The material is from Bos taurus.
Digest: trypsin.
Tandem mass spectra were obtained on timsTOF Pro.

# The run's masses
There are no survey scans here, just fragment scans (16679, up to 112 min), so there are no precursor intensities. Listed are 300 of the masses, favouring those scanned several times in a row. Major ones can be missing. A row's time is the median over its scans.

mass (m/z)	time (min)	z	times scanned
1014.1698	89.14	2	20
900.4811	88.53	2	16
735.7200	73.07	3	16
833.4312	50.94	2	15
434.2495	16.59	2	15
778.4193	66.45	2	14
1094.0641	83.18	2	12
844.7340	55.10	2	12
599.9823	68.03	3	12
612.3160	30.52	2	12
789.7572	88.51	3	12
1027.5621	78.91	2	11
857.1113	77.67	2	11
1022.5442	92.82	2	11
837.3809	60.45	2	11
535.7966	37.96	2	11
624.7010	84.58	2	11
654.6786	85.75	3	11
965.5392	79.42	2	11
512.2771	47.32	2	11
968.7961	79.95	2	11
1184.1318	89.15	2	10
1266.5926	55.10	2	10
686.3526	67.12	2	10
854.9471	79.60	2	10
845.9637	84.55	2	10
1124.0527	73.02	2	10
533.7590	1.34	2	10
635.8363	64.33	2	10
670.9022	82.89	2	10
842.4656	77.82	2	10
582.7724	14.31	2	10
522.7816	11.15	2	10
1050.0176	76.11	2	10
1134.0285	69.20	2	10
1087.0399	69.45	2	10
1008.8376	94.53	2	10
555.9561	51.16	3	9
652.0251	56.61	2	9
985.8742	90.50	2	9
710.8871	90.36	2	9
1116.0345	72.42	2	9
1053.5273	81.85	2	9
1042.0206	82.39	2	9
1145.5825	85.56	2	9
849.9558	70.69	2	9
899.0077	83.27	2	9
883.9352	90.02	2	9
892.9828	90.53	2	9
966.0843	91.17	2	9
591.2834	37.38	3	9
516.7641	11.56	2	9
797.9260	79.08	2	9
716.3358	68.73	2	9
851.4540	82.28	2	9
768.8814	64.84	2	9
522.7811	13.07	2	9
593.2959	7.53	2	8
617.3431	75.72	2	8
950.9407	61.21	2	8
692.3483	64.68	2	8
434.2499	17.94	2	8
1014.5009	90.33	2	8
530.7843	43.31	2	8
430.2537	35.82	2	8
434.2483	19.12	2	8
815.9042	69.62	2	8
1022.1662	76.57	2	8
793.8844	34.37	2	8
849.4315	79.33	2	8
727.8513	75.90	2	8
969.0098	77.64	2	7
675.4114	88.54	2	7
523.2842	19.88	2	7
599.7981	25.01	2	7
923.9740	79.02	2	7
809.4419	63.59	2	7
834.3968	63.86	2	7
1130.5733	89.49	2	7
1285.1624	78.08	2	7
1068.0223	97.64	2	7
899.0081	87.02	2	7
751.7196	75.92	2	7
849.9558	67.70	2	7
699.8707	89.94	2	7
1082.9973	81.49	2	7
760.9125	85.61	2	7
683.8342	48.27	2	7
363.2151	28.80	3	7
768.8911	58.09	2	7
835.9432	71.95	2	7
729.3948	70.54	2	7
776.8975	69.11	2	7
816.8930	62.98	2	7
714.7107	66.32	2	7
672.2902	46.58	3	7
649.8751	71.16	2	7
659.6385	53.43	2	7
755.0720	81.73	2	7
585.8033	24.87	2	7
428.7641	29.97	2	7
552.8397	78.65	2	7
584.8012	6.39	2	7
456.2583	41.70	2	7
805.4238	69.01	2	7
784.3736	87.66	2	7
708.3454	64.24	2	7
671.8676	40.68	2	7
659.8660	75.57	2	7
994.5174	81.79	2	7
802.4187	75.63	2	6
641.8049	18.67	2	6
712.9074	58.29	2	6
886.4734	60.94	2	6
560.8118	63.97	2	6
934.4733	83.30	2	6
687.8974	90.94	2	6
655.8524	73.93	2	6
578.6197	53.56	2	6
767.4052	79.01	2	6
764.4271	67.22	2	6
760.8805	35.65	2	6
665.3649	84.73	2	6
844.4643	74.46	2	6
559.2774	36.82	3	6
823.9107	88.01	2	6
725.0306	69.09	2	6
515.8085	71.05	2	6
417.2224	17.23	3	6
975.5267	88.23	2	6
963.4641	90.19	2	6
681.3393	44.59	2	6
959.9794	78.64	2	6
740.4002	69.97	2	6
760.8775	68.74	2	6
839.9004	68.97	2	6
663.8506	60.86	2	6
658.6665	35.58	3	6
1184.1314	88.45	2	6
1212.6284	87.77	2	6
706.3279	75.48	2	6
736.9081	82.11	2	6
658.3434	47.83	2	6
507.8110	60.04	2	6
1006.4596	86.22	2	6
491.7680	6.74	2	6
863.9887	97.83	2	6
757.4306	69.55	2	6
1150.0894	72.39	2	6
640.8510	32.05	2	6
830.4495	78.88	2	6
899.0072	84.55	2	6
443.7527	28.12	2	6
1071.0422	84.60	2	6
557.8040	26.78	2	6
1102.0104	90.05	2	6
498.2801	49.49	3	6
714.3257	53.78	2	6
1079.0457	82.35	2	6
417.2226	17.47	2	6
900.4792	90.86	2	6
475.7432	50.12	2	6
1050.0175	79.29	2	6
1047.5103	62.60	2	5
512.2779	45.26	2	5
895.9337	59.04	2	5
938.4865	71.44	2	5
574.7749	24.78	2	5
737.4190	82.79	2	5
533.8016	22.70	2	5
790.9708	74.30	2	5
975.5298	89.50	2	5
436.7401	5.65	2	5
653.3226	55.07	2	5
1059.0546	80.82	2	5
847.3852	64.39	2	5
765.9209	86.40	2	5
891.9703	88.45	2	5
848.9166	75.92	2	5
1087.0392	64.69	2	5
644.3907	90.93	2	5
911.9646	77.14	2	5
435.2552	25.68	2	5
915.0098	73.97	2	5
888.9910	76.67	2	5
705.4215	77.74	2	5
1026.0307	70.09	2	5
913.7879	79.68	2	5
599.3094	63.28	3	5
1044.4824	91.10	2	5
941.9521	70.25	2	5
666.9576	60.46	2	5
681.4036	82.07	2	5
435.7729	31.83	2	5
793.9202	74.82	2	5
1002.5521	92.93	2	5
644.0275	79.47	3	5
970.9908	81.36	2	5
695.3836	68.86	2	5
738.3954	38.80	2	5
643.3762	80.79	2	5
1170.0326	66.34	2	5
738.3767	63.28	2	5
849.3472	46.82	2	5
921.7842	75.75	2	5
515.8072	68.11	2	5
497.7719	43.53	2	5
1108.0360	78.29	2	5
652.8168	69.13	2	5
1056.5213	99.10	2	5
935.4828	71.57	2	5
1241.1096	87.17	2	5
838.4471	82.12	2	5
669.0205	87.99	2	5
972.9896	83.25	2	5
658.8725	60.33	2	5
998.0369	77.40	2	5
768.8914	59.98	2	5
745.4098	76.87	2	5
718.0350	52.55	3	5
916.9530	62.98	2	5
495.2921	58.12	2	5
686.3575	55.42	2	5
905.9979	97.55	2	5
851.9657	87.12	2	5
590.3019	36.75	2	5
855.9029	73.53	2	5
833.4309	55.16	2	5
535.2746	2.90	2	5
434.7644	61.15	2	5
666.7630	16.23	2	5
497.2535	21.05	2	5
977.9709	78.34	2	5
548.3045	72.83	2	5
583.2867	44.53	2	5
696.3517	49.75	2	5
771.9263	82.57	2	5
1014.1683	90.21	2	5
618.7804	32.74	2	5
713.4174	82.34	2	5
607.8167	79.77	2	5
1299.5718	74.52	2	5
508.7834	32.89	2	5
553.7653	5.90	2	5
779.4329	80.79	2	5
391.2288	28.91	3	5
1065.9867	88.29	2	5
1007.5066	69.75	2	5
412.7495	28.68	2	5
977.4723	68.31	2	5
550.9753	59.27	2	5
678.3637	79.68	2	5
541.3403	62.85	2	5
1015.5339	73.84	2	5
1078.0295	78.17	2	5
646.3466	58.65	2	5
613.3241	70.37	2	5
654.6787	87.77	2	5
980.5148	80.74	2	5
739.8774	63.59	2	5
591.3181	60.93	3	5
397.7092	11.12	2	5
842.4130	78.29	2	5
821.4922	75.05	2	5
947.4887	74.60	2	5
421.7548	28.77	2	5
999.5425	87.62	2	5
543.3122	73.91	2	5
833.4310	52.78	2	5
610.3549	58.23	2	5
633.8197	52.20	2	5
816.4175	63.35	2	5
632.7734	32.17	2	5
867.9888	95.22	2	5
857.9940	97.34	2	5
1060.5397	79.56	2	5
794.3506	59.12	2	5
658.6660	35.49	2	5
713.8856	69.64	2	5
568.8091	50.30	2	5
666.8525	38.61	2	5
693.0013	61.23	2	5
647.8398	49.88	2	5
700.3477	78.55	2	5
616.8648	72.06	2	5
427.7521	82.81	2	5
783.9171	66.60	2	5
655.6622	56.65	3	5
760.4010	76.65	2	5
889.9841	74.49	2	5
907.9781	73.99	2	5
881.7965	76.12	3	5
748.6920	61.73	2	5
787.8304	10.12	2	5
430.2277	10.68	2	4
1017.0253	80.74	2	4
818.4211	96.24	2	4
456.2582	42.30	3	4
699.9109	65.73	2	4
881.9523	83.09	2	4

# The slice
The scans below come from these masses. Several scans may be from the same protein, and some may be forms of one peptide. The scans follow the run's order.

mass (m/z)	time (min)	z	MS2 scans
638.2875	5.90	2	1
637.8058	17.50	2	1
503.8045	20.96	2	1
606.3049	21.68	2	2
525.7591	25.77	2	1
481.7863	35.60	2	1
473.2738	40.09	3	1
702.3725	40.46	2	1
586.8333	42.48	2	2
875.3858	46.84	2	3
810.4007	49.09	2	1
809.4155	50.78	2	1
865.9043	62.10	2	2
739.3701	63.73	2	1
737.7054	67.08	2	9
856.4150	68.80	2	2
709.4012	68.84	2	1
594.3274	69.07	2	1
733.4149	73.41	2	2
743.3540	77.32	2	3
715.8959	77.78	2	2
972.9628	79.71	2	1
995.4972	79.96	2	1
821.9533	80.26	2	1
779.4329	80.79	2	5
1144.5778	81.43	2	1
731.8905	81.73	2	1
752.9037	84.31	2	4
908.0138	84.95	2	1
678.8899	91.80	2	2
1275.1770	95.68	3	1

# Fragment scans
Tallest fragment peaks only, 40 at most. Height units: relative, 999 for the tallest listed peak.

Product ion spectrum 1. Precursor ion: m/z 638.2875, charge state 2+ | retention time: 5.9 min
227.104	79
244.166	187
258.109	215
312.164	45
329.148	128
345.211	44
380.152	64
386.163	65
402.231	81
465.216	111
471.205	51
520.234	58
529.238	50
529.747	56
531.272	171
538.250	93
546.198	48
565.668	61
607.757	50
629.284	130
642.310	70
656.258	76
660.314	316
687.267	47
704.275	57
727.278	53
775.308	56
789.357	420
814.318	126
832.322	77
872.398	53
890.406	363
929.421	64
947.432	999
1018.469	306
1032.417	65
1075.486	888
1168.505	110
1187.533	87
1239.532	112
Putative peptide: AEGAGTEEEGTPK
Estimated confidence: 99%
Identified fragments:
244.166,y2
345.211,y3
402.231,y4
531.272,y5
660.314,y6
789.357,y7
890.406,y8
947.432,y9
1018.469,y10
1075.486,y11
538.250,y11++
258.109,b3
329.148,b4
386.163,b5
1032.417,b11
642.310,y6-H2O
872.398,y8-H2O
929.421,y9-H2O
465.216,y9-H2O++
529.238,y11-H2O++
727.278,b8-H2O
629.284,precursor-H2O++

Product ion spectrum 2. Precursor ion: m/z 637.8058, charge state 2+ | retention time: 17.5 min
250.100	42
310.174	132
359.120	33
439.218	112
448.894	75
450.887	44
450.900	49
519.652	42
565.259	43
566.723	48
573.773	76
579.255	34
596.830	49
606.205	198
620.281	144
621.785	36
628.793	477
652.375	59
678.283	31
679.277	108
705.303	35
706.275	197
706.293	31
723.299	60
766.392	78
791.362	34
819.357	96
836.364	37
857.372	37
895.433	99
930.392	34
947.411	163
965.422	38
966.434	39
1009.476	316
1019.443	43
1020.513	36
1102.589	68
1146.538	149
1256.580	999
Putative peptide: QHNEDVLEYK
Estimated confidence: 99%
Identified fragments:
310.174,y2
439.218,y3
766.392,y6
895.433,y7
1009.476,y8
1146.538,y9
573.773,y9++
723.299,b6
965.422,b8
565.259,y9-NH3++
706.275,b6-NH3
819.357,b7-NH3
947.411,b8-H2O
628.793,precursor-H2O++
359.120,NED internal

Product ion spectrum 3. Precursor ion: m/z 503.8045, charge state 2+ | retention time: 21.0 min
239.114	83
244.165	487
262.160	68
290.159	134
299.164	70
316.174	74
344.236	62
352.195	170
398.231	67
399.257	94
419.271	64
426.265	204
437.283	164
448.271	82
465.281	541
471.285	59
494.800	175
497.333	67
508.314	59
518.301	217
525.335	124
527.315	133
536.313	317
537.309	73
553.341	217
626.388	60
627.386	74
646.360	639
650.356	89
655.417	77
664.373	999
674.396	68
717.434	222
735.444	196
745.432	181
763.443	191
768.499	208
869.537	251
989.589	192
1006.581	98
Putative peptide: HTLIAQVPK
Estimated confidence: 99%
Identified fragments:
244.165,y2
471.285,y4
655.417,y6
768.499,y7
869.537,y8
239.114,b2
352.195,b3
465.281,b4
536.313,b5
664.373,b6
763.443,b7
426.265,y8-H2O++
518.301,b5-H2O
646.360,b6-H2O
745.432,b7-H2O
437.283,a4
735.444,a7
494.800,precursor-H2O++
399.257,TLIA internal

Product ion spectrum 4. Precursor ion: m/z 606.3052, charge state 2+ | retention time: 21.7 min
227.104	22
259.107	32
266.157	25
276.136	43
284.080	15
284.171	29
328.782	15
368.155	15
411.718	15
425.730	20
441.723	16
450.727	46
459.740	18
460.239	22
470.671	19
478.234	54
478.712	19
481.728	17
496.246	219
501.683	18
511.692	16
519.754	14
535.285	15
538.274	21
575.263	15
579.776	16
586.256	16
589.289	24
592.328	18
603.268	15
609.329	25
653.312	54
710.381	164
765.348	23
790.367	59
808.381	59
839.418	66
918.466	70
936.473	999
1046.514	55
Putative peptide: FQPETLPDHK
Estimated confidence: 99%
Identified fragments:
284.171,y2
496.246,y4
609.329,y5
710.381,y6
839.418,y7
936.473,y8
276.136,b2
603.268,b5
266.157,y2-H2O
478.234,y4-H2O
918.466,y8-H2O
459.740,y8-H2O++
1046.514,y9-H2O
259.107,b2-NH3
586.256,b5-NH3
653.312,PETLPD internal

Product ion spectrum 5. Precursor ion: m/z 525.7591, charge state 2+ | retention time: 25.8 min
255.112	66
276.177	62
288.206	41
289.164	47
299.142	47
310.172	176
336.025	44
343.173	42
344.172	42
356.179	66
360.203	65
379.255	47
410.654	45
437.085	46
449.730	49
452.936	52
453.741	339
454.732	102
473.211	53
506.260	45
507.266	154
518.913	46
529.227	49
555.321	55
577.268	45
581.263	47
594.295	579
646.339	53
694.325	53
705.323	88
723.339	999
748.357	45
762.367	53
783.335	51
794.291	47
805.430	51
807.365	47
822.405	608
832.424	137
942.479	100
Putative peptide: EVVESFANR
Estimated confidence: 90%
Identified fragments:
289.164,y2
360.203,y3
507.266,y4
594.295,y5
723.339,y6
822.405,y7
762.367,b7
343.173,y3-NH3
577.268,y5-NH3
705.323,y6-H2O
310.172,b3-H2O

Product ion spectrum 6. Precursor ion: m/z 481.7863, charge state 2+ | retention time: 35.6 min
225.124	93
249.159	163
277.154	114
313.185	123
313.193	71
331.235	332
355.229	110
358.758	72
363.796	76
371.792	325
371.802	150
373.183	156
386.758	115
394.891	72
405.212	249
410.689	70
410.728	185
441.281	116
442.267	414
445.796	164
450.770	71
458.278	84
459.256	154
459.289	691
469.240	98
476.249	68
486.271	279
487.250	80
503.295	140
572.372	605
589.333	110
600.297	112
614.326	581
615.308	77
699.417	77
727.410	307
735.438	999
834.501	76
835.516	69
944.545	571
Putative peptide: QVYIQLAK
Estimated confidence: 99%
Identified fragments:
459.289,y4
572.372,y5
735.438,y6
834.501,y7
441.281,y4-H2O
442.267,y4-NH3
373.183,b3-H2O
486.271,b4-H2O
487.250,b4-NH3
614.326,b5-H2O
615.308,b5-NH3
727.410,b6-H2O
249.159,YI-CO internal
277.154,YI internal
313.185,QLA internal
355.229,IQL internal
405.212,YIQ internal

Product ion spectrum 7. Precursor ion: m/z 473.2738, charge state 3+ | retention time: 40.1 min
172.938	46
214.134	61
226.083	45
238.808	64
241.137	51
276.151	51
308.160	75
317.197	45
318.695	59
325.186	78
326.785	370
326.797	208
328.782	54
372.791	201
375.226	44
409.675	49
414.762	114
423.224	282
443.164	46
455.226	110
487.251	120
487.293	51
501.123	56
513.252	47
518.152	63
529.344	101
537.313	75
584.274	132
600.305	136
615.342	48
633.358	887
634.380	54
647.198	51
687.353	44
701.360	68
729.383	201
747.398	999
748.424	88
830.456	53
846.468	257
Putative peptide: unknown

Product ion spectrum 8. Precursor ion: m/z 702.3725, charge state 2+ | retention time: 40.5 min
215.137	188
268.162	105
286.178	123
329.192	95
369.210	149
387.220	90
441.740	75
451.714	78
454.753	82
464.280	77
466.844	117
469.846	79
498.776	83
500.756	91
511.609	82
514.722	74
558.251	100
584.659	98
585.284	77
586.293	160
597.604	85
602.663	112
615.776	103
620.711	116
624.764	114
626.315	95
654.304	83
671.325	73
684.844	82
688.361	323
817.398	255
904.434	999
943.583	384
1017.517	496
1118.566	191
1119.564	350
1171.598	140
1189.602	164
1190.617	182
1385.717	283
Putative peptide: TLATLSENNLEAK
Estimated confidence: 99%
Identified fragments:
688.361,y6
817.398,y7
904.434,y8
1017.517,y9
1118.566,y10
1189.602,y11
215.137,b2
286.178,b3
387.220,b4
1171.598,y11-H2O
268.162,b3-H2O
369.210,b4-H2O

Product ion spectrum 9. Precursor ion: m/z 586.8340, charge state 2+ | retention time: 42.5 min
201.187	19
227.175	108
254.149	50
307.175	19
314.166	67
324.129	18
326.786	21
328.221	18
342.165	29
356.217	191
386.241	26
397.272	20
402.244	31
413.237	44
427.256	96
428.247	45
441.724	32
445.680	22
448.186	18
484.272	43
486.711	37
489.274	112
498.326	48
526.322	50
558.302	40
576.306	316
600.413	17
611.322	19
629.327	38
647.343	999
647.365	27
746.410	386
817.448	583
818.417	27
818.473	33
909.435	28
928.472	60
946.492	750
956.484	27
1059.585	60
Putative peptide: LLEAVASSNLR
Estimated confidence: 99%
Identified fragments:
402.244,y3
489.274,y4
576.306,y5
647.343,y6
746.410,y7
817.448,y8
946.492,y9
1059.585,y10
227.175,b2
356.217,b3
427.256,b4
526.322,b5
558.302,y5-H2O
629.327,y6-H2O
928.472,y9-H2O
328.221,a3
498.326,a5
413.237,LEAV internal

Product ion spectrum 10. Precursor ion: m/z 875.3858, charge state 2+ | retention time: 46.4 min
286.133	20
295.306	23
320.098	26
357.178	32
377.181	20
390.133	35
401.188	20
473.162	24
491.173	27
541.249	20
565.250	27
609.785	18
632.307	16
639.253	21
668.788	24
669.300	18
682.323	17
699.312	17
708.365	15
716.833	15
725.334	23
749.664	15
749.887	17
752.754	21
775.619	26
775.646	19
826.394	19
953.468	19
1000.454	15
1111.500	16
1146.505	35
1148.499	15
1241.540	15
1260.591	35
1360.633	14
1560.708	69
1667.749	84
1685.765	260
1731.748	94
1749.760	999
Putative peptide: (ac)-M(ox)EATLEQHLEDTM(ox)K
Estimated confidence: 90%
Identified fragments:
639.253,y5
1146.505,y9
1360.633,y11
1560.708,y13
390.133,b3
491.173,b4
1111.500,b9
377.181,y3-H2O
1000.454,y8-NH3
565.250,y9-NH3++
473.162,b4-H2O
669.300,b6-CH4SO
1749.760,precursor

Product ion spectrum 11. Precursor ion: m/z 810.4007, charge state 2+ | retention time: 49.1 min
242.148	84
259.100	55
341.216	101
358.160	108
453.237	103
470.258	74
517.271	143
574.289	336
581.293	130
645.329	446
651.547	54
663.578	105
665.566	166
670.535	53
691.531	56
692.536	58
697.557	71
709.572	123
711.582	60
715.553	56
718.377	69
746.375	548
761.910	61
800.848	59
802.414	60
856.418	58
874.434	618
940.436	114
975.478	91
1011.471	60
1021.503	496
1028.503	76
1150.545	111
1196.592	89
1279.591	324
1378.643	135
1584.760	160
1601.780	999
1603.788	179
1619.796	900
Putative peptide: QLVEEFQTAGGVGER
Estimated confidence: 99%
Identified fragments:
517.271,y5
574.289,y6
645.329,y7
1021.503,y10
1150.545,y11
1279.591,y12
1378.643,y13
242.148,b2
341.216,b3
470.258,b4
746.375,b6
874.434,b7
975.478,b8
453.237,b4-NH3
581.293,b5-H2O
856.418,b7-H2O
1028.503,b9-H2O
718.377,a6
1619.796,precursor
358.160,VEE internal

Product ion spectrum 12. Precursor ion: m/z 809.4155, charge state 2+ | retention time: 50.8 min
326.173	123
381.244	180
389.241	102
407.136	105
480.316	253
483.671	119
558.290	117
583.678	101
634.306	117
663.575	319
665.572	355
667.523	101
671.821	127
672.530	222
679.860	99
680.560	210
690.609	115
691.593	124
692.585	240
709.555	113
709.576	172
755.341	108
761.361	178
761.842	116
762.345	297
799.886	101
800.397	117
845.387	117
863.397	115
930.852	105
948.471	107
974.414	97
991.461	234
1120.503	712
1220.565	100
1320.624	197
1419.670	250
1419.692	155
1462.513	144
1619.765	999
Putative peptide: VVVTVEQTEEDLEK
Estimated confidence: 99%
Identified fragments:
389.241,y3
762.345,y6
863.397,y7
991.461,y8
1120.503,y9
1320.624,y11
1419.692,y12
845.387,y7-H2O
480.316,b5-H2O

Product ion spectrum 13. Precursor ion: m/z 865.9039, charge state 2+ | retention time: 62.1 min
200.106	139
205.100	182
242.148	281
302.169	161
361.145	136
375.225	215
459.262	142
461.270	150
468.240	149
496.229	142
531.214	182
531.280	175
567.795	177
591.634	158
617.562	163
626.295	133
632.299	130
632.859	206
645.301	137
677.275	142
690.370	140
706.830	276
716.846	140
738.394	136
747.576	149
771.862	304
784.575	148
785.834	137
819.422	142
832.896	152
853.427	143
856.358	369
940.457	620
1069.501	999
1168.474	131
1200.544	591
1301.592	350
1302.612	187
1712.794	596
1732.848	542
Putative peptide: STIQTMESDVYTEVK
Estimated confidence: 99%
Identified fragments:
375.225,y3
738.394,y6
853.427,y7
940.457,y8
1069.501,y9
1200.544,y10
1301.592,y11
771.862,y13++
302.169,b3
531.280,b5
645.301,b6-NH3
242.148,IQ internal

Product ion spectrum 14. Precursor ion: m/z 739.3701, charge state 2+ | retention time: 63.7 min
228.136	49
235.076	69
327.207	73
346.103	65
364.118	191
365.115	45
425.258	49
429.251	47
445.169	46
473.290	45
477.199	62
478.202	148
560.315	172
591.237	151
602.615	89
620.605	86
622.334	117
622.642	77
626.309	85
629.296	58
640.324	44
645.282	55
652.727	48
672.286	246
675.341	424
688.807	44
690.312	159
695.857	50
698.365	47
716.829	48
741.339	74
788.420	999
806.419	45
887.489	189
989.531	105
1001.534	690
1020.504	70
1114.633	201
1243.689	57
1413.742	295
Putative peptide: SM(ox)ELNVLDSLNAR
Estimated confidence: 99%
Identified fragments:
473.290,y4
560.315,y5
675.341,y6
788.420,y7
887.489,y8
1001.534,y9
1114.633,y10
622.334,y11++
695.857,y12++
235.076,b2
364.118,b3
477.199,b4
591.237,b5
690.312,b6
346.103,b3-H2O
228.136,LN internal

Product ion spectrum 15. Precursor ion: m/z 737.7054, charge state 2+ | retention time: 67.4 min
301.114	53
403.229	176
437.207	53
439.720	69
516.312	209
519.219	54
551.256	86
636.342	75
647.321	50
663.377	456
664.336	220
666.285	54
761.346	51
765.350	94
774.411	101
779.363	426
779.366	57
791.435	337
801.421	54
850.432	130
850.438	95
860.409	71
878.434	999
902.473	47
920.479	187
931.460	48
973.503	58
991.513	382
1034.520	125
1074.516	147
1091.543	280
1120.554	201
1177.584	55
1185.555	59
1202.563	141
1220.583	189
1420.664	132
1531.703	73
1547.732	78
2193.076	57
Putative peptide: no peptide assigned

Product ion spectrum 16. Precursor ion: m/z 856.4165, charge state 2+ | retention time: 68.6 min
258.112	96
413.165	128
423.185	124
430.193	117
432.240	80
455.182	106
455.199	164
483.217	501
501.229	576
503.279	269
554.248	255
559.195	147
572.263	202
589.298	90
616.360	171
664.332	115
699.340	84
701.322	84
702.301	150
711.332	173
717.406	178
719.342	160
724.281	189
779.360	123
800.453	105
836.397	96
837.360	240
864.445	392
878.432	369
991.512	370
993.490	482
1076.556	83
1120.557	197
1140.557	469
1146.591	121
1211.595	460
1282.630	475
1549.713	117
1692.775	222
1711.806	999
Putative peptide: ESVNAAFEM(ox)TLAEGVK
Estimated confidence: 99%
Identified fragments:
432.240,y4
503.279,y5
616.360,y6
717.406,y7
864.445,y8
993.490,y9
1140.557,y10
1211.595,y11
1282.630,y12
430.193,b4
501.229,b5
572.263,b6
719.342,b7
800.453,y8-CH4SO
1076.556,y10-CH4SO
413.165,b4-NH3
483.217,b5-H2O
554.248,b6-H2O
701.322,b7-H2O
702.301,b7-NH3
1711.806,precursor

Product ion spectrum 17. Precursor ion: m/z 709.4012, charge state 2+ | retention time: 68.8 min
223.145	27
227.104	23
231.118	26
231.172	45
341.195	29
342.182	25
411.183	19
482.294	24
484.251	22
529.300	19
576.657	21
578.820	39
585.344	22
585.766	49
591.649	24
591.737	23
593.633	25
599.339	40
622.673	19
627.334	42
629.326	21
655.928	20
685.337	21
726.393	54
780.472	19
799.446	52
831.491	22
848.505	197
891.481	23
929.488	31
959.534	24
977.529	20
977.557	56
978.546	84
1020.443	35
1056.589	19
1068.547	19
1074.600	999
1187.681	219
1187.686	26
Putative peptide: VMLPESSLLVTTK
Estimated confidence: 90%
Identified fragments:
848.505,y8
977.557,y9
1074.600,y10
1187.686,y11
231.118,b2
831.491,y8-NH3
959.534,y9-H2O
1056.589,y10-H2O
529.300,y10-NH3++
585.344,y11-H2O++
227.104,PE internal
342.182,MLP internal
627.334,PESSLL internal

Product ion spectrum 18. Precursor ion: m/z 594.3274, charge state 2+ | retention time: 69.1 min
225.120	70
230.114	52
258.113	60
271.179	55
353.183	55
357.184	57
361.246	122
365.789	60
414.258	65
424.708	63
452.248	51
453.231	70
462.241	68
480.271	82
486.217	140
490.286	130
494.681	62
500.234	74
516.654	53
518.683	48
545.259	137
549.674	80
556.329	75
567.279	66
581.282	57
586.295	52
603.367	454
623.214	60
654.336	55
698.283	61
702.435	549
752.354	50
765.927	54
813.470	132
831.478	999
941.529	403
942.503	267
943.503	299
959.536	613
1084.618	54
Putative peptide: DLQEVIELTK
Estimated confidence: 99%
Identified fragments:
361.246,y3
490.286,y4
603.367,y5
702.435,y6
831.478,y7
959.536,y8
480.271,y8++
486.217,b4
813.470,y7-H2O
941.529,y8-H2O
942.503,y8-NH3
567.279,b5-H2O
943.503,y8-NH3 M+1

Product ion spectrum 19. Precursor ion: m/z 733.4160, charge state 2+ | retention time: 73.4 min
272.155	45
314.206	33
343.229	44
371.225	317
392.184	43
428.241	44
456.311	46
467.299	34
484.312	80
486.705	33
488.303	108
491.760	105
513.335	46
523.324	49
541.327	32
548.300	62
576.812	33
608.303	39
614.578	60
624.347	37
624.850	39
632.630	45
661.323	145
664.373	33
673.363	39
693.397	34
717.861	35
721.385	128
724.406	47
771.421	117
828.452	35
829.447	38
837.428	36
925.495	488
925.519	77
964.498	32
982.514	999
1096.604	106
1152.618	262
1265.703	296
Putative peptide: TVLGIGPGPADLIDK
Estimated confidence: 99%
Identified fragments:
488.303,y4
771.421,y7
828.452,y8
925.495,y9
982.514,y10
491.760,y10++
548.300,y11++
1152.618,y12
576.812,y12++
1265.703,y13
314.206,b3
371.225,b4
484.312,b5
541.327,b6
964.498,y10-H2O
624.347,y13-H2O++
624.850,y13-NH3++
523.324,b6-H2O
343.229,a4
456.311,a5
513.335,a6
724.406,precursor-H2O++

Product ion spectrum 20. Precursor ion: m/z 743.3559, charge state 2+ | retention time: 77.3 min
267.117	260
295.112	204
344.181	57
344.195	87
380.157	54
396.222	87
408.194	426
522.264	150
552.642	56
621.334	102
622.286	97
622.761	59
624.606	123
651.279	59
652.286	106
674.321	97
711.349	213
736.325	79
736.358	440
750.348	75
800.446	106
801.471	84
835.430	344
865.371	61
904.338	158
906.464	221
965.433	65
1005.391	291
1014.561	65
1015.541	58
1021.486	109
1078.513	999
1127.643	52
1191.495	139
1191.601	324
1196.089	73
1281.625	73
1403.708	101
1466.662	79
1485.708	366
Putative peptide: M(ox)FLGDAVDVFEAR
Estimated confidence: 99%
Identified fragments:
522.264,y4
621.334,y5
736.358,y6
835.430,y7
906.464,y8
1021.486,y9
1078.513,y10
1191.601,y11
295.112,b2
408.194,b3
651.279,b6
750.348,b7
865.371,b8
344.195,b3-CH4SO
267.117,a2
711.349,precursor-CH4SO++
1485.708,precursor

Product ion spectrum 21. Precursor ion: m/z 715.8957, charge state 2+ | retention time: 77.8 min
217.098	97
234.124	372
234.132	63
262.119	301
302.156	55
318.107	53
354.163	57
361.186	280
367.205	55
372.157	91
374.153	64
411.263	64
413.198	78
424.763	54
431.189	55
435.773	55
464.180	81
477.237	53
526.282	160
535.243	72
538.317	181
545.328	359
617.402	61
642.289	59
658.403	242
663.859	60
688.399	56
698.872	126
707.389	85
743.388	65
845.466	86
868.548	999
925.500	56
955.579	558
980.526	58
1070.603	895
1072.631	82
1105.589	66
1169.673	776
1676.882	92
Putative peptide: NFVDSPIIVDIAK
Estimated confidence: 99%
Identified fragments:
545.328,y5
868.548,y8
955.579,y9
1070.603,y10
1169.673,y11
262.119,b2
361.186,b3
642.289,b6-H2O
234.124,a2
707.389,precursor-NH3++
411.263,SPII internal

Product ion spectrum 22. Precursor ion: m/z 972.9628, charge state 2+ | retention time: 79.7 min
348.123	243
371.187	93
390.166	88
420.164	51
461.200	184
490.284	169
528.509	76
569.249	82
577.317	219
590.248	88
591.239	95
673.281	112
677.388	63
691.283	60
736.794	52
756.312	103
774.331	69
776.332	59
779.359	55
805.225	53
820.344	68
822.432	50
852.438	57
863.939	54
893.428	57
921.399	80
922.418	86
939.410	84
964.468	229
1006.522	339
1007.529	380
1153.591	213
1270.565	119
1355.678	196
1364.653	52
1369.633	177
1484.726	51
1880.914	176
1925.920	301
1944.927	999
Putative peptide: AM(ox)ELETTFGC(cam)LVSTEIK
Estimated confidence: 99%
Identified fragments:
490.284,y4
577.317,y5
1006.522,y9
1153.591,y10
1355.678,y12
1484.726,y13
863.939,y15++
348.123,b3
461.200,b4
590.248,b5
939.410,b8
673.281,b6-H2O
774.331,b7-H2O
921.399,b8-H2O
1944.927,precursor
390.166,M(ox)EL internal
1007.529,y9 M+1

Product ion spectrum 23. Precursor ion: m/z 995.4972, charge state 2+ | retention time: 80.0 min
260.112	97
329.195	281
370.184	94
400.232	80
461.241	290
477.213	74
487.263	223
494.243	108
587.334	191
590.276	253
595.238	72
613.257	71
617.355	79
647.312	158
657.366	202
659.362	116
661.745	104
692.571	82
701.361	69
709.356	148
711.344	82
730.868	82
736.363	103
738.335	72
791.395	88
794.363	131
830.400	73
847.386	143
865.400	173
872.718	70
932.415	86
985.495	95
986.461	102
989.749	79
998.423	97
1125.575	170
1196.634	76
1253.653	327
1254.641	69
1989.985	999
Putative peptide: AFLEEFGAEPELAVSAPGR
Estimated confidence: 99%
Identified fragments:
329.195,y3
400.232,y4
487.263,y5
657.366,y7
1125.575,y11
1196.634,y12
1253.653,y13
461.241,b4
590.276,b5
794.363,b7
865.400,b8
847.386,b8-H2O
1989.985,precursor

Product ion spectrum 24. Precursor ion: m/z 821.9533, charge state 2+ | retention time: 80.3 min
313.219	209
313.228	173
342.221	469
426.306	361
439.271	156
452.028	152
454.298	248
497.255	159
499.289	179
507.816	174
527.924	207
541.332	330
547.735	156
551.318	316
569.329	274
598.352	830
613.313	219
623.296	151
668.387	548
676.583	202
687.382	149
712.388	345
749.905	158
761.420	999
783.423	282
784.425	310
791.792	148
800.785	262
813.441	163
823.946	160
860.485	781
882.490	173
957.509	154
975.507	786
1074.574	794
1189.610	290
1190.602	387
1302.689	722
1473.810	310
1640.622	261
Putative peptide: AVGLLDVDVYGPSIPK
Estimated confidence: 99%
Identified fragments:
541.332,y5
598.352,y6
761.420,y7
860.485,y8
975.507,y9
1074.574,y10
1189.610,y11
1302.689,y12
454.298,b5
569.329,b6
668.387,b7
783.423,b8
882.490,b9
957.509,y9-H2O
551.318,b6-H2O
426.306,a5
813.441,precursor-NH3++

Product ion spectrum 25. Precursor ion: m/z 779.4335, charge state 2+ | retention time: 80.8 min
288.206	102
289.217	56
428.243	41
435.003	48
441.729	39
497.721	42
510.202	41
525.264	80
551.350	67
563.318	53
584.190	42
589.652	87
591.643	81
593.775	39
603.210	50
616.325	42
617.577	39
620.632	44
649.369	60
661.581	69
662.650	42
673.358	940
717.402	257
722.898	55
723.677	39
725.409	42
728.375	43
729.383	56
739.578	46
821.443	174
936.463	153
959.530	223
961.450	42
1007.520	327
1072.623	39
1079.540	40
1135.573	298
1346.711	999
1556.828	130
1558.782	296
Putative peptide: LVPLGAADTAVFDIR
Estimated confidence: 99%
Identified fragments:
288.206,y2
649.369,y5
821.443,y7
936.463,y8
1007.520,y9
1135.573,y11
673.358,y13++
722.898,y14++
551.350,b6
616.325,y12-NH3++
525.264,PLGAAD internal

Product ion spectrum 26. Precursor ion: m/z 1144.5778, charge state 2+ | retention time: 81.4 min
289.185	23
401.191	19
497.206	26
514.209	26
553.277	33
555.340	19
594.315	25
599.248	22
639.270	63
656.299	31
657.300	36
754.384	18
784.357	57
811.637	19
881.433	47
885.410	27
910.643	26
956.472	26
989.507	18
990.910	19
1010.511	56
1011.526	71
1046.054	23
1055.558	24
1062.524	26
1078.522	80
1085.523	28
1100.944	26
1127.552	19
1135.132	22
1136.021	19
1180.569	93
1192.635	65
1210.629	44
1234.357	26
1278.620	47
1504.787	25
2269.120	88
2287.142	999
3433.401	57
Putative peptide: QAAEQGAQIIVTPEDALYGWK
Estimated confidence: 90%
Identified fragments:
553.277,y4
1078.522,y9
1278.620,y11
1504.787,y13
656.299,b7
784.357,b8
1010.511,b10
1210.629,b12
639.270,b7-NH3
1192.635,b12-H2O

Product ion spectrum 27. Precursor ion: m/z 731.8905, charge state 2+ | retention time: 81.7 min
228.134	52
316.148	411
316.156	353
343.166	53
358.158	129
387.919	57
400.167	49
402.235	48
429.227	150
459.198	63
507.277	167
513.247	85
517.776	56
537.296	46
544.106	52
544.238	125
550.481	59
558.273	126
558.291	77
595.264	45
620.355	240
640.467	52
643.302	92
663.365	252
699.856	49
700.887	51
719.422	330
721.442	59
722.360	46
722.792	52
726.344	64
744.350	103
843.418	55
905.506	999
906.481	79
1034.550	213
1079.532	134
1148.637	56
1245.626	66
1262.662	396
Putative peptide: TVDLEWVISATTK
Estimated confidence: 99%
Identified fragments:
507.277,y5
620.355,y6
719.422,y7
905.506,y8
1034.550,y9
517.776,y9++
1262.662,y11
316.148,b3
429.227,b4
558.273,b5
744.350,b6
843.418,b7
402.235,y4-H2O
1245.626,y11-NH3
726.344,b6-H2O
358.158,DLE internal
544.238,DLEW internal

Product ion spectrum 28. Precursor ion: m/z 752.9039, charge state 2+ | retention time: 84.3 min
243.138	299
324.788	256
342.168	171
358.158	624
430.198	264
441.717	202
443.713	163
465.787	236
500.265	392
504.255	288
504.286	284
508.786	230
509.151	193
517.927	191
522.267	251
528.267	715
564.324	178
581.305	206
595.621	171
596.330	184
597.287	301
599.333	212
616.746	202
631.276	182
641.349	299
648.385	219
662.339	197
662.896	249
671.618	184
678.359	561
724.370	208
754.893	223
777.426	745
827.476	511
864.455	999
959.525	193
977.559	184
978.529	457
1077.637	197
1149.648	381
Putative peptide: DLEAVLSVGVFNNK
Estimated confidence: 90%
Identified fragments:
522.267,y4
678.359,y6
777.426,y7
864.455,y8
358.158,b3
528.267,b5
641.349,b6
504.255,y4-H2O
959.525,y9-H2O

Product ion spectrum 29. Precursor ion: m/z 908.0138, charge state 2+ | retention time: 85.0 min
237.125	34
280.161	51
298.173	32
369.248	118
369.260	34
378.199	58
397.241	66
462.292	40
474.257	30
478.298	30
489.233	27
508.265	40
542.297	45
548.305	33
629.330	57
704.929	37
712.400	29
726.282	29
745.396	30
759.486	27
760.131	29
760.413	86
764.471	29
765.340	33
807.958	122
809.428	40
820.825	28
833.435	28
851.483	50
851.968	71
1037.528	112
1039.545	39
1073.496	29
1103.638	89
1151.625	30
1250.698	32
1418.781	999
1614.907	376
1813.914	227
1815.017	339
Putative peptide: ISPVPAFAGDTIALTITK
Estimated confidence: 90%
Identified fragments:
462.292,y4
759.486,y7
1103.638,y11
1250.698,y12
1418.781,y14
1614.907,y16
807.958,y16++
851.483,y17++
298.173,b3
397.241,b4
712.400,b7
280.161,b3-H2O
1151.625,b12-H2O
369.248,a4
1815.017,precursor

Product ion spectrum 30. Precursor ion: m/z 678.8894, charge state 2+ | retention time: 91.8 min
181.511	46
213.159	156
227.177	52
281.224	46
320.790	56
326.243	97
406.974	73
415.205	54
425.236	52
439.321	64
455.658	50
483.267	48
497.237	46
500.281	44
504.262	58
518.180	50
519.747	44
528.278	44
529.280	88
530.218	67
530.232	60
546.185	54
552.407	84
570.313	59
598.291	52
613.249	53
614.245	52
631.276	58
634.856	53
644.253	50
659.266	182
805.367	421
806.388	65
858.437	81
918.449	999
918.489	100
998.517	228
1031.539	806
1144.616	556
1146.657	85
Putative peptide: VLLILD(-h2o)GFDELK
Estimated confidence: 35%
Identified fragments:
504.262,y4
805.367,y7
918.449,y8
1031.539,y9
1144.616,y10
213.159,b2
326.243,b3
439.321,b4
552.407,b5

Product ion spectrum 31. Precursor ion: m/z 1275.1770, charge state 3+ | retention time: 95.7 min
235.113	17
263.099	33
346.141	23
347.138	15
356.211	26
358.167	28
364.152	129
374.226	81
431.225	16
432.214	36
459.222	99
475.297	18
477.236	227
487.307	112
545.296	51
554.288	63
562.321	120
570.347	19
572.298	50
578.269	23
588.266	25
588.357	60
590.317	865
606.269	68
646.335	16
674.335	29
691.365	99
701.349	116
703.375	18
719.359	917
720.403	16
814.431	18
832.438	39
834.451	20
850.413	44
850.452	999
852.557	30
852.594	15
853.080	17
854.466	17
Putative peptide: unidentified

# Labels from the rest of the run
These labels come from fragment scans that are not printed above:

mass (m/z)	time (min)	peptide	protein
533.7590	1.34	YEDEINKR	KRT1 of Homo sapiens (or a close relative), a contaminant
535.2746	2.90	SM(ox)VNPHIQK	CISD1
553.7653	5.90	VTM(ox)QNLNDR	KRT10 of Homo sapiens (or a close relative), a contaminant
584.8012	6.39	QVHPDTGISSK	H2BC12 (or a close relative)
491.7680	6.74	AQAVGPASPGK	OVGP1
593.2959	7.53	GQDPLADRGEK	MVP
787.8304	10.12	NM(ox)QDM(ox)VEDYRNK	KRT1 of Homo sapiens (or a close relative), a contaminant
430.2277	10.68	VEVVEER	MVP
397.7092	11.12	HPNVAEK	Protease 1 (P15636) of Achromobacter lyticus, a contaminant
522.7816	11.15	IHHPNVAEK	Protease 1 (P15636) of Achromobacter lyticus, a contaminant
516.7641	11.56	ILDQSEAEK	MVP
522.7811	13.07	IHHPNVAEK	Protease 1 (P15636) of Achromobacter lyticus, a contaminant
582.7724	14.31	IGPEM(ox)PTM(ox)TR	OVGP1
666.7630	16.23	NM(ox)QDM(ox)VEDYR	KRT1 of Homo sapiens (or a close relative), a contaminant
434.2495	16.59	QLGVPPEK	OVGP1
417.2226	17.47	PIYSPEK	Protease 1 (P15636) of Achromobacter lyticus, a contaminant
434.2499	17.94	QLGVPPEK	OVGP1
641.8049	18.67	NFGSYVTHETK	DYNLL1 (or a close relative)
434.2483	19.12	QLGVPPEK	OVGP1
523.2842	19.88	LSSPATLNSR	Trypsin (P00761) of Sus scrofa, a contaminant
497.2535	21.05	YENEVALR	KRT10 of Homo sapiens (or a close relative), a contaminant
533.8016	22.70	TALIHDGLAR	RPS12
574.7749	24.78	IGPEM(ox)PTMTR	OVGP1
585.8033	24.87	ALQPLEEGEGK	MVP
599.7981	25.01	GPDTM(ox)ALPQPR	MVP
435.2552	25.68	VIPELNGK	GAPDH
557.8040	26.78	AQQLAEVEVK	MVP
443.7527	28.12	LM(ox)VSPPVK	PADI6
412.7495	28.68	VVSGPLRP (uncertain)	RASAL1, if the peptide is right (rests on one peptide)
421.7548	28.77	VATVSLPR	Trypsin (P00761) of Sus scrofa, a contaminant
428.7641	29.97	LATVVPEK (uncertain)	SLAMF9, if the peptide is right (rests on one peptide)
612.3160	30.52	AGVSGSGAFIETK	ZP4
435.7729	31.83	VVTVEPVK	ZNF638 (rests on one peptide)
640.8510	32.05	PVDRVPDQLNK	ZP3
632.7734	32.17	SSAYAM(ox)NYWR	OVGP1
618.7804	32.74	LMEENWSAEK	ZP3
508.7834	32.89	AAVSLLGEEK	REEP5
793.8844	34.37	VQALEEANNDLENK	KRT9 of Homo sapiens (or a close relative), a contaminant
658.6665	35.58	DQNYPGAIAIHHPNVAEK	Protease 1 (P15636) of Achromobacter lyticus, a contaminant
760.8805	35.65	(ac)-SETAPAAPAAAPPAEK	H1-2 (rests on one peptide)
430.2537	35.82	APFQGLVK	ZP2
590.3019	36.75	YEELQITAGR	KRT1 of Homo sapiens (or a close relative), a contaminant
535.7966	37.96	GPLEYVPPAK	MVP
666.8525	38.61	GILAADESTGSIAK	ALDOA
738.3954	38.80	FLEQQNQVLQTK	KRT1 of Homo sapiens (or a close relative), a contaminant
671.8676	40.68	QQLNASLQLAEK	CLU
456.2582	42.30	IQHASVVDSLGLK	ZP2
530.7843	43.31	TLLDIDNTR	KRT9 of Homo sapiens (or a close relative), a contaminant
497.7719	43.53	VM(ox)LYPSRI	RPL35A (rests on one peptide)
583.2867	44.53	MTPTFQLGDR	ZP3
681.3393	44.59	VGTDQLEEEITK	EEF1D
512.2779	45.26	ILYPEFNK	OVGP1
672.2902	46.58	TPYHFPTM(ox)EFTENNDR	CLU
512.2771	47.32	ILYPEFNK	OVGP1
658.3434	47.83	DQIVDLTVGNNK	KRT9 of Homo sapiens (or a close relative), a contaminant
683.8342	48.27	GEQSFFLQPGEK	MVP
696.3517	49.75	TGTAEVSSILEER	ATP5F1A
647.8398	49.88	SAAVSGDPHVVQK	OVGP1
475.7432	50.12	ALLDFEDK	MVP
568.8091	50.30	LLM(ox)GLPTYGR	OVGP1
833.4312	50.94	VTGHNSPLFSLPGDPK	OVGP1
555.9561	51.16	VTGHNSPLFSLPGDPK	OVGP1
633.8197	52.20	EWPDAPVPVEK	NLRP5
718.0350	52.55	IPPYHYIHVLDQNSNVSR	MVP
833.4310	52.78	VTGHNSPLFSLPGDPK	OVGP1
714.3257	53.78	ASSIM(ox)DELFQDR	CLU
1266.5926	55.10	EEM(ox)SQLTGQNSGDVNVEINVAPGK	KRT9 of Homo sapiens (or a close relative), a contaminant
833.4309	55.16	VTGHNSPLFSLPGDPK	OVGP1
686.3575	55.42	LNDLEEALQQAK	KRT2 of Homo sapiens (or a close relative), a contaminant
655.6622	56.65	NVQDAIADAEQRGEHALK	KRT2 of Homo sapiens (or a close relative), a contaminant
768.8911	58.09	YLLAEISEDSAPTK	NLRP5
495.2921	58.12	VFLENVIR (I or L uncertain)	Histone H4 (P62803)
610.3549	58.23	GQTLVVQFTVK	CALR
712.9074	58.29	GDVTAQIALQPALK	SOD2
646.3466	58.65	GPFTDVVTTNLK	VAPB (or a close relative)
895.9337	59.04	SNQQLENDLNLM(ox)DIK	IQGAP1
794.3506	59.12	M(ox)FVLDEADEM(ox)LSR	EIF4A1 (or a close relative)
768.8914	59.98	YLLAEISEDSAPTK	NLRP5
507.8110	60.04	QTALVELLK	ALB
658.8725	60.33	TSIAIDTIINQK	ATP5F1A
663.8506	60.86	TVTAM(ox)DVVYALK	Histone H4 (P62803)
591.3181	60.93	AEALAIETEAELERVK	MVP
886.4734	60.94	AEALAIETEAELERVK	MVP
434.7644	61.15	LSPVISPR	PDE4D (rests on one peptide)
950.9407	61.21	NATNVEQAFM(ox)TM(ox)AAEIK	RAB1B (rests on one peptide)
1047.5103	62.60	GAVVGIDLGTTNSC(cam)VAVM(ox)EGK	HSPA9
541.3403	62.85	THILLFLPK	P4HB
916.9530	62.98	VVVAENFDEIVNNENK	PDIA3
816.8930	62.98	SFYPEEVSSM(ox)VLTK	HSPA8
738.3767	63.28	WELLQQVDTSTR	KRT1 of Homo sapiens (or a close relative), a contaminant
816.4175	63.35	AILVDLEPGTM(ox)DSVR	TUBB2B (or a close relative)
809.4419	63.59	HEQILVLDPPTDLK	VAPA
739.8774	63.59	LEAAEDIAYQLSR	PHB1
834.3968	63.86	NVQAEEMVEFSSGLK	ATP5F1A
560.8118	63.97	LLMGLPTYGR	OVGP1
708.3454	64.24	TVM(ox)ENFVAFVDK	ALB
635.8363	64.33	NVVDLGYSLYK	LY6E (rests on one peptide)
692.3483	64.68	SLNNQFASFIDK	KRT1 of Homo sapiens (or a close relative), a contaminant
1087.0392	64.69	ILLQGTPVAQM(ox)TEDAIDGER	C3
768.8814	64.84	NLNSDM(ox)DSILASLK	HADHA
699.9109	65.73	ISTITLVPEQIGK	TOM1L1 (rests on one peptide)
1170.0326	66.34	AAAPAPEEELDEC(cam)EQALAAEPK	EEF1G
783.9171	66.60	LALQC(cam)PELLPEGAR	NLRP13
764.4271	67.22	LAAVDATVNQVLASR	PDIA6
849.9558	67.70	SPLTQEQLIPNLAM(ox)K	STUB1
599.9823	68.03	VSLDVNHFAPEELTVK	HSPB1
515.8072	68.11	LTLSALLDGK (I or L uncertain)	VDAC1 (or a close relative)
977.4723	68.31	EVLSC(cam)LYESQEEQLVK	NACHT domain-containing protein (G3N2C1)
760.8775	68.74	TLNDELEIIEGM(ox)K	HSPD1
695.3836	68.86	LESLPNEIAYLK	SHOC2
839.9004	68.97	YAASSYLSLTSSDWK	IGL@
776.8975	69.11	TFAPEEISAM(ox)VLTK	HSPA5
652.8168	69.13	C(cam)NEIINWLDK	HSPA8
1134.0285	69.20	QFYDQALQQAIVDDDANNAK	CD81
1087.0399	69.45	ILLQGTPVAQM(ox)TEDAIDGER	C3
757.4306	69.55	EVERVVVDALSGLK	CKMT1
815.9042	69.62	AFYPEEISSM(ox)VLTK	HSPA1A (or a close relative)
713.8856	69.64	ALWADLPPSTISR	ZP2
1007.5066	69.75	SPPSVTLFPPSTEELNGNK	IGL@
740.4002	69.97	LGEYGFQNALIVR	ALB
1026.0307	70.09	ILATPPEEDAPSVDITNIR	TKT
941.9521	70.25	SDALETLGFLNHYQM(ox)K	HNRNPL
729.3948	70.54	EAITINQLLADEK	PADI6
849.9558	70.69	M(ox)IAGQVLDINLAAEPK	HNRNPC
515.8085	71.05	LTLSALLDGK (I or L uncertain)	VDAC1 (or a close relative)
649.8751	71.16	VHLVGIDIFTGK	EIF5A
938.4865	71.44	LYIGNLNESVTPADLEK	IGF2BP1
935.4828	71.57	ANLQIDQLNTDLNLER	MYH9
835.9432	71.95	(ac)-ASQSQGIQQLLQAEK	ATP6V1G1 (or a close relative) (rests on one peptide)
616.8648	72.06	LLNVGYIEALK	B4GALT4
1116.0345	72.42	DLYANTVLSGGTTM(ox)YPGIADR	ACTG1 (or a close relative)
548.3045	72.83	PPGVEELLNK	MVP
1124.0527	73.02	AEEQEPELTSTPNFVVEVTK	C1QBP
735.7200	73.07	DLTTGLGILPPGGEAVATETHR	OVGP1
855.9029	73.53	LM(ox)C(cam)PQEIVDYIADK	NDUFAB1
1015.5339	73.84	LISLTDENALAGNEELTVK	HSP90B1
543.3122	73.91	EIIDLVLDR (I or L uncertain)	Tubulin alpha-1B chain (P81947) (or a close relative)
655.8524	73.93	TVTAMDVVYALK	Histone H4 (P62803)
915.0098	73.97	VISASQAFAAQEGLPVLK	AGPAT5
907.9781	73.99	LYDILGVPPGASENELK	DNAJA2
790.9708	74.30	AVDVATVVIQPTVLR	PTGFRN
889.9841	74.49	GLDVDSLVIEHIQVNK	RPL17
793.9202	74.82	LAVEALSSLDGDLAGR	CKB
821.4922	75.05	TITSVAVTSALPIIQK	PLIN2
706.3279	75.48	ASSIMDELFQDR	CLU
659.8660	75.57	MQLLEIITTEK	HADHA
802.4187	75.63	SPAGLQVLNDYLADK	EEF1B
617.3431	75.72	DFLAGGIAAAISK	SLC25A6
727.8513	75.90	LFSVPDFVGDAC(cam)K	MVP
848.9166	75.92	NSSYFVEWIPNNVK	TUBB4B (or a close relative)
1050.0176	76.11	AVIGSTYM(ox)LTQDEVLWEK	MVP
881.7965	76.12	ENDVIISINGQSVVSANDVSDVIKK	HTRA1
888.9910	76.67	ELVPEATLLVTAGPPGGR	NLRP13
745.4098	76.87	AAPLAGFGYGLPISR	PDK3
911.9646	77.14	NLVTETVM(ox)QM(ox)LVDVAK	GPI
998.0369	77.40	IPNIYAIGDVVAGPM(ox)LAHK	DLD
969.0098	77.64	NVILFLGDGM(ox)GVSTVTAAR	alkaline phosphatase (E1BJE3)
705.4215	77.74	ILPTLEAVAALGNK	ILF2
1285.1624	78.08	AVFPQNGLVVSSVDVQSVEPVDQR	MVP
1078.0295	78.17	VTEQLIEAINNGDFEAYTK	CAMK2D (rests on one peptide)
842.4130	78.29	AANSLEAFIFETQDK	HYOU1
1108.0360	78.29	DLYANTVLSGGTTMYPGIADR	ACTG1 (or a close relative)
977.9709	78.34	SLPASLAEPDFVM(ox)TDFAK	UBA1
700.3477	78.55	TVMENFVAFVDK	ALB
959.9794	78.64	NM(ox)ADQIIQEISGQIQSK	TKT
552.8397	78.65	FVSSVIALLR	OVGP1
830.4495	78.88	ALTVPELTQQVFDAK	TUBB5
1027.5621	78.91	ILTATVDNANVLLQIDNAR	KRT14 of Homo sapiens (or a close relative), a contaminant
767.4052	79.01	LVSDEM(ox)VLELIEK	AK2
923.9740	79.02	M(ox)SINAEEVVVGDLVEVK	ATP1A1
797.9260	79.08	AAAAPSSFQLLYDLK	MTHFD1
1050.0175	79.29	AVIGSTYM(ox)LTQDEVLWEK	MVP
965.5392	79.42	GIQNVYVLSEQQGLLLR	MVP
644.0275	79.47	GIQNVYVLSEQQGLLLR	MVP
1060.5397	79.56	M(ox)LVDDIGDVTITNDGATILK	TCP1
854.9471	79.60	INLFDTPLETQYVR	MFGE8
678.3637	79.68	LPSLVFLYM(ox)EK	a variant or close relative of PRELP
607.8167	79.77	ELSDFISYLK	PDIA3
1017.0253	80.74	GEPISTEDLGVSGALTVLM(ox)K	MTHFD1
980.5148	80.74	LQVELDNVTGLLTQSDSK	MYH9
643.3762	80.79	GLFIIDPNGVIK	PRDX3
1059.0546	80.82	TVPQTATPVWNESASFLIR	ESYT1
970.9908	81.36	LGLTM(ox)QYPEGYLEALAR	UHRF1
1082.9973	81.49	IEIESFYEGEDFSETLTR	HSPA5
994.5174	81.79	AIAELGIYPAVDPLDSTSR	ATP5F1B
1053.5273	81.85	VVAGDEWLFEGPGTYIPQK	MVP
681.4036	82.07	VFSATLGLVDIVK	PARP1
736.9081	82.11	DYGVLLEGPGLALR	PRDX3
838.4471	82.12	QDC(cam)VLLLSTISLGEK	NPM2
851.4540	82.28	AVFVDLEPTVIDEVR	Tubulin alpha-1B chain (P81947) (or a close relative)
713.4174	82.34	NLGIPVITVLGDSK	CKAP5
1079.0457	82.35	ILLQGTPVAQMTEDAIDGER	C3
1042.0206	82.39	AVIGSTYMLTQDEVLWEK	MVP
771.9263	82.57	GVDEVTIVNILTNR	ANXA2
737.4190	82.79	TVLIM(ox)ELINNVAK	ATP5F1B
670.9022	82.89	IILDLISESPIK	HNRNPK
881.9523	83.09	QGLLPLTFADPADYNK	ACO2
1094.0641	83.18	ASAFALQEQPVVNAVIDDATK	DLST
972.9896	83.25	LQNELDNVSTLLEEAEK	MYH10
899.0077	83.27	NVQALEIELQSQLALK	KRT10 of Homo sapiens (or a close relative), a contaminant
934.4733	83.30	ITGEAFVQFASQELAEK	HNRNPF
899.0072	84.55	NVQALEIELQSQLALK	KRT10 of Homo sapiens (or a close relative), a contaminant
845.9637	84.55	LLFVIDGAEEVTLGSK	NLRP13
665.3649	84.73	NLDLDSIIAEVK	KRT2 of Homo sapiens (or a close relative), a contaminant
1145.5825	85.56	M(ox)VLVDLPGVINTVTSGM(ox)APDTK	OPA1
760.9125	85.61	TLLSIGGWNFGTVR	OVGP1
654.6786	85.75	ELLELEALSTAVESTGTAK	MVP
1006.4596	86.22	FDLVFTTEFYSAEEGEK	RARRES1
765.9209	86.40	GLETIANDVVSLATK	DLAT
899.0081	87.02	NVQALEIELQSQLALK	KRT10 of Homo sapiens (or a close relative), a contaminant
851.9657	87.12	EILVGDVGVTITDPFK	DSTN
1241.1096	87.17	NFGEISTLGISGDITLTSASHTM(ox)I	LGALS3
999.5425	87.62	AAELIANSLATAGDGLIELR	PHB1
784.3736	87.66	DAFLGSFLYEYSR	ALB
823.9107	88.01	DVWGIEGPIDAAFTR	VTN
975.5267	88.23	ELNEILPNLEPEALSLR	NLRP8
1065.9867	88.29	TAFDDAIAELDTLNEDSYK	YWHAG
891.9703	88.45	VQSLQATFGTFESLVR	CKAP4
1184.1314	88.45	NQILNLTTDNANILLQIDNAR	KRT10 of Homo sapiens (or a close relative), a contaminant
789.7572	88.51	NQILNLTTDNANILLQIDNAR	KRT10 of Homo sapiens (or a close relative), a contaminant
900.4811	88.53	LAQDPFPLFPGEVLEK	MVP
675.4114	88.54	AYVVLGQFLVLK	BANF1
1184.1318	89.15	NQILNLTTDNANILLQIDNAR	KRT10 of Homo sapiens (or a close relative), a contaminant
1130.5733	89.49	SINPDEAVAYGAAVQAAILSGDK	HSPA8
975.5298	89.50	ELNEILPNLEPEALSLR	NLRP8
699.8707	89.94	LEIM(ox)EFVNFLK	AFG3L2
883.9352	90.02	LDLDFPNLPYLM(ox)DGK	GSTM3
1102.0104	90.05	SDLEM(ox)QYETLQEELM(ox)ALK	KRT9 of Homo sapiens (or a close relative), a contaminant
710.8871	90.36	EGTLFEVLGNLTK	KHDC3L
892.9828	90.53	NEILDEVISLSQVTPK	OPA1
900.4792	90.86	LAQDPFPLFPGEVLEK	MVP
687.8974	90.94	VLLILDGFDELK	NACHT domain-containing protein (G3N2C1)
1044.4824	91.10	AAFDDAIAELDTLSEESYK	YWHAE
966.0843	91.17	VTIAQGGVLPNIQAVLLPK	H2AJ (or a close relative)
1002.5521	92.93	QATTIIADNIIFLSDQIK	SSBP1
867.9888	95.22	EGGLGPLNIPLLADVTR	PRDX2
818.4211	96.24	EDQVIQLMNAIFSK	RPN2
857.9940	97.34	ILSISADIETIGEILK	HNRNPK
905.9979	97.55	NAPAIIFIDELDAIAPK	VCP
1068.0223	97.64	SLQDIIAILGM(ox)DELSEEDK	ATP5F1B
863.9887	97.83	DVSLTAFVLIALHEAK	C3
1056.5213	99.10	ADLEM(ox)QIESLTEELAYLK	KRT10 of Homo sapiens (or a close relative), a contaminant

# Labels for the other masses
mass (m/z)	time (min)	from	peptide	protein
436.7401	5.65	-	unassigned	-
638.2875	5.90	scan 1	AEGAGTEEEGTPK	BASP1
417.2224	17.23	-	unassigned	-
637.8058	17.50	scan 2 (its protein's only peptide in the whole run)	QHNEDVLEYK	NDUFC1 (rests on one peptide)
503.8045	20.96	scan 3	HTLIAQVPK	LRP2
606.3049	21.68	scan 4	FQPETLPDHK	FUCA1
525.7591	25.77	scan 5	EVVESFANR	RANBP2
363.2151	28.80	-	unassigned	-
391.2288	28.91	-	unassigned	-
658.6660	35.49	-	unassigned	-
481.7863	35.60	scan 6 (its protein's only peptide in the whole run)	QVYIQLAK	TFAM (rests on one peptide)
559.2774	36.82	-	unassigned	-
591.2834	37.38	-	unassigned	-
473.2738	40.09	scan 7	unassigned	-
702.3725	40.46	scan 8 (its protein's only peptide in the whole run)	TLATLSENNLEAK	MRPL46 (rests on one peptide)
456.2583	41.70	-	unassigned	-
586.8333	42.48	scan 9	LLEAVASSNLR	NLRP14
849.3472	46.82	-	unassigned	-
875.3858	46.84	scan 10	(ac)-M(ox)EATLEQHLEDTM(ox)K	LAMTOR5
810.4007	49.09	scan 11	QLVEEFQTAGGVGER	CRAT
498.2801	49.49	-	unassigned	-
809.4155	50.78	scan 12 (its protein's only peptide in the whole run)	VVVTVEQTEEDLEK	SPTLC1 (rests on one peptide)
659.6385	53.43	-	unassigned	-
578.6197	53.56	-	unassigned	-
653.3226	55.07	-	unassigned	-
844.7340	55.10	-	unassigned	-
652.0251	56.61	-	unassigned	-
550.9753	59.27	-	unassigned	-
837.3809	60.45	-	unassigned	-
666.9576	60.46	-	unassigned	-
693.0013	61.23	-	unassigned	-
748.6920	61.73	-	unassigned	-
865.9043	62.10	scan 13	STIQTMESDVYTEVK	CKAP4
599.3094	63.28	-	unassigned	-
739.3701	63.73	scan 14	SM(ox)ELNVLDSLNAR	AP3D1
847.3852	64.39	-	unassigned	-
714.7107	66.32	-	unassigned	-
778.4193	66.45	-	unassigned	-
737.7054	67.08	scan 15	unassigned	-
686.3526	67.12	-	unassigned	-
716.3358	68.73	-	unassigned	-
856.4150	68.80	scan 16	ESVNAAFEM(ox)TLAEGVK	ECHS1
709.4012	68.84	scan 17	VMLPESSLLVTTK	NLRP14
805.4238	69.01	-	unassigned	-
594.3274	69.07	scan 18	DLQEVIELTK	SMNDC1
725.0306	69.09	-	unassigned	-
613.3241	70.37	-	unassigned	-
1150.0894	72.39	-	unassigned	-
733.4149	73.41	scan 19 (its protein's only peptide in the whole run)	TVLGIGPGPADLIDK	PTRH2 (rests on one peptide)
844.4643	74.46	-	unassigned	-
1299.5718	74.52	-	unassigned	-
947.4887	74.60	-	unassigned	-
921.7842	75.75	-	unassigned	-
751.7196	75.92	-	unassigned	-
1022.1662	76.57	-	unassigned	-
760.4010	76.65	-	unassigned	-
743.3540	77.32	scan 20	M(ox)FLGDAVDVFEAR	NUP58
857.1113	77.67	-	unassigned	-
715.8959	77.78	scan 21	NFVDSPIIVDIAK	GBA1
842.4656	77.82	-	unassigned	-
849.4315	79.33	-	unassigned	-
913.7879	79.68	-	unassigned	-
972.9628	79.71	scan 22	AM(ox)ELETTFGC(cam)LVSTEIK	NACHT domain-containing protein (G3N2C1)
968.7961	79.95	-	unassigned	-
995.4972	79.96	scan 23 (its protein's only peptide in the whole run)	AFLEEFGAEPELAVSAPGR	GALK1 (rests on one peptide)
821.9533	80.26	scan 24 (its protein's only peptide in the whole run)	AVGLLDVDVYGPSIPK	NUBPL (rests on one peptide)
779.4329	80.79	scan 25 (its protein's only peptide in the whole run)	LVPLGAADTAVFDIR	MVB12A (rests on one peptide)
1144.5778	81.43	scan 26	QAAEQGAQIIVTPEDALYGWK	VNN2
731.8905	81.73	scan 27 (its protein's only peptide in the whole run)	TVDLEWVISATTK	ST3GAL1 (rests on one peptide)
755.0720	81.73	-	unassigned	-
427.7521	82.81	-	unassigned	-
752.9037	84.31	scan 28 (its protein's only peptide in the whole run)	DLEAVLSVGVFNNK	TOR1B (rests on one peptide)
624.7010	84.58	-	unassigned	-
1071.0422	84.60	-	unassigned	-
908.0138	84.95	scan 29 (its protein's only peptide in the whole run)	ISPVPAFAGDTIALTITK	FBLN2 (rests on one peptide)
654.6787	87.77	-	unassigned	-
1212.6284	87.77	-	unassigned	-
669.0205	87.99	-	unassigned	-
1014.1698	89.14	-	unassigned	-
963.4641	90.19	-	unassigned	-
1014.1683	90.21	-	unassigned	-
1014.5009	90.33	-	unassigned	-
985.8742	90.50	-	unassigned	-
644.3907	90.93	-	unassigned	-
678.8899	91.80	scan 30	VLLILD(-h2o)GFDELK (only a guess)	NACHT domain-containing protein (G3N2C1), if the peptide is right
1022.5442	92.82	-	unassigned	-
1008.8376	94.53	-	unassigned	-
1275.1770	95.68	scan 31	unassigned	-

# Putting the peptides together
- Scans 9 and 17: 2 peptides of NLR family pyrin domain containing 14 (NLRP14, A0A3Q1LRH3). These scans cover residues 297-309 and 1065-1075 of its 1096 residues.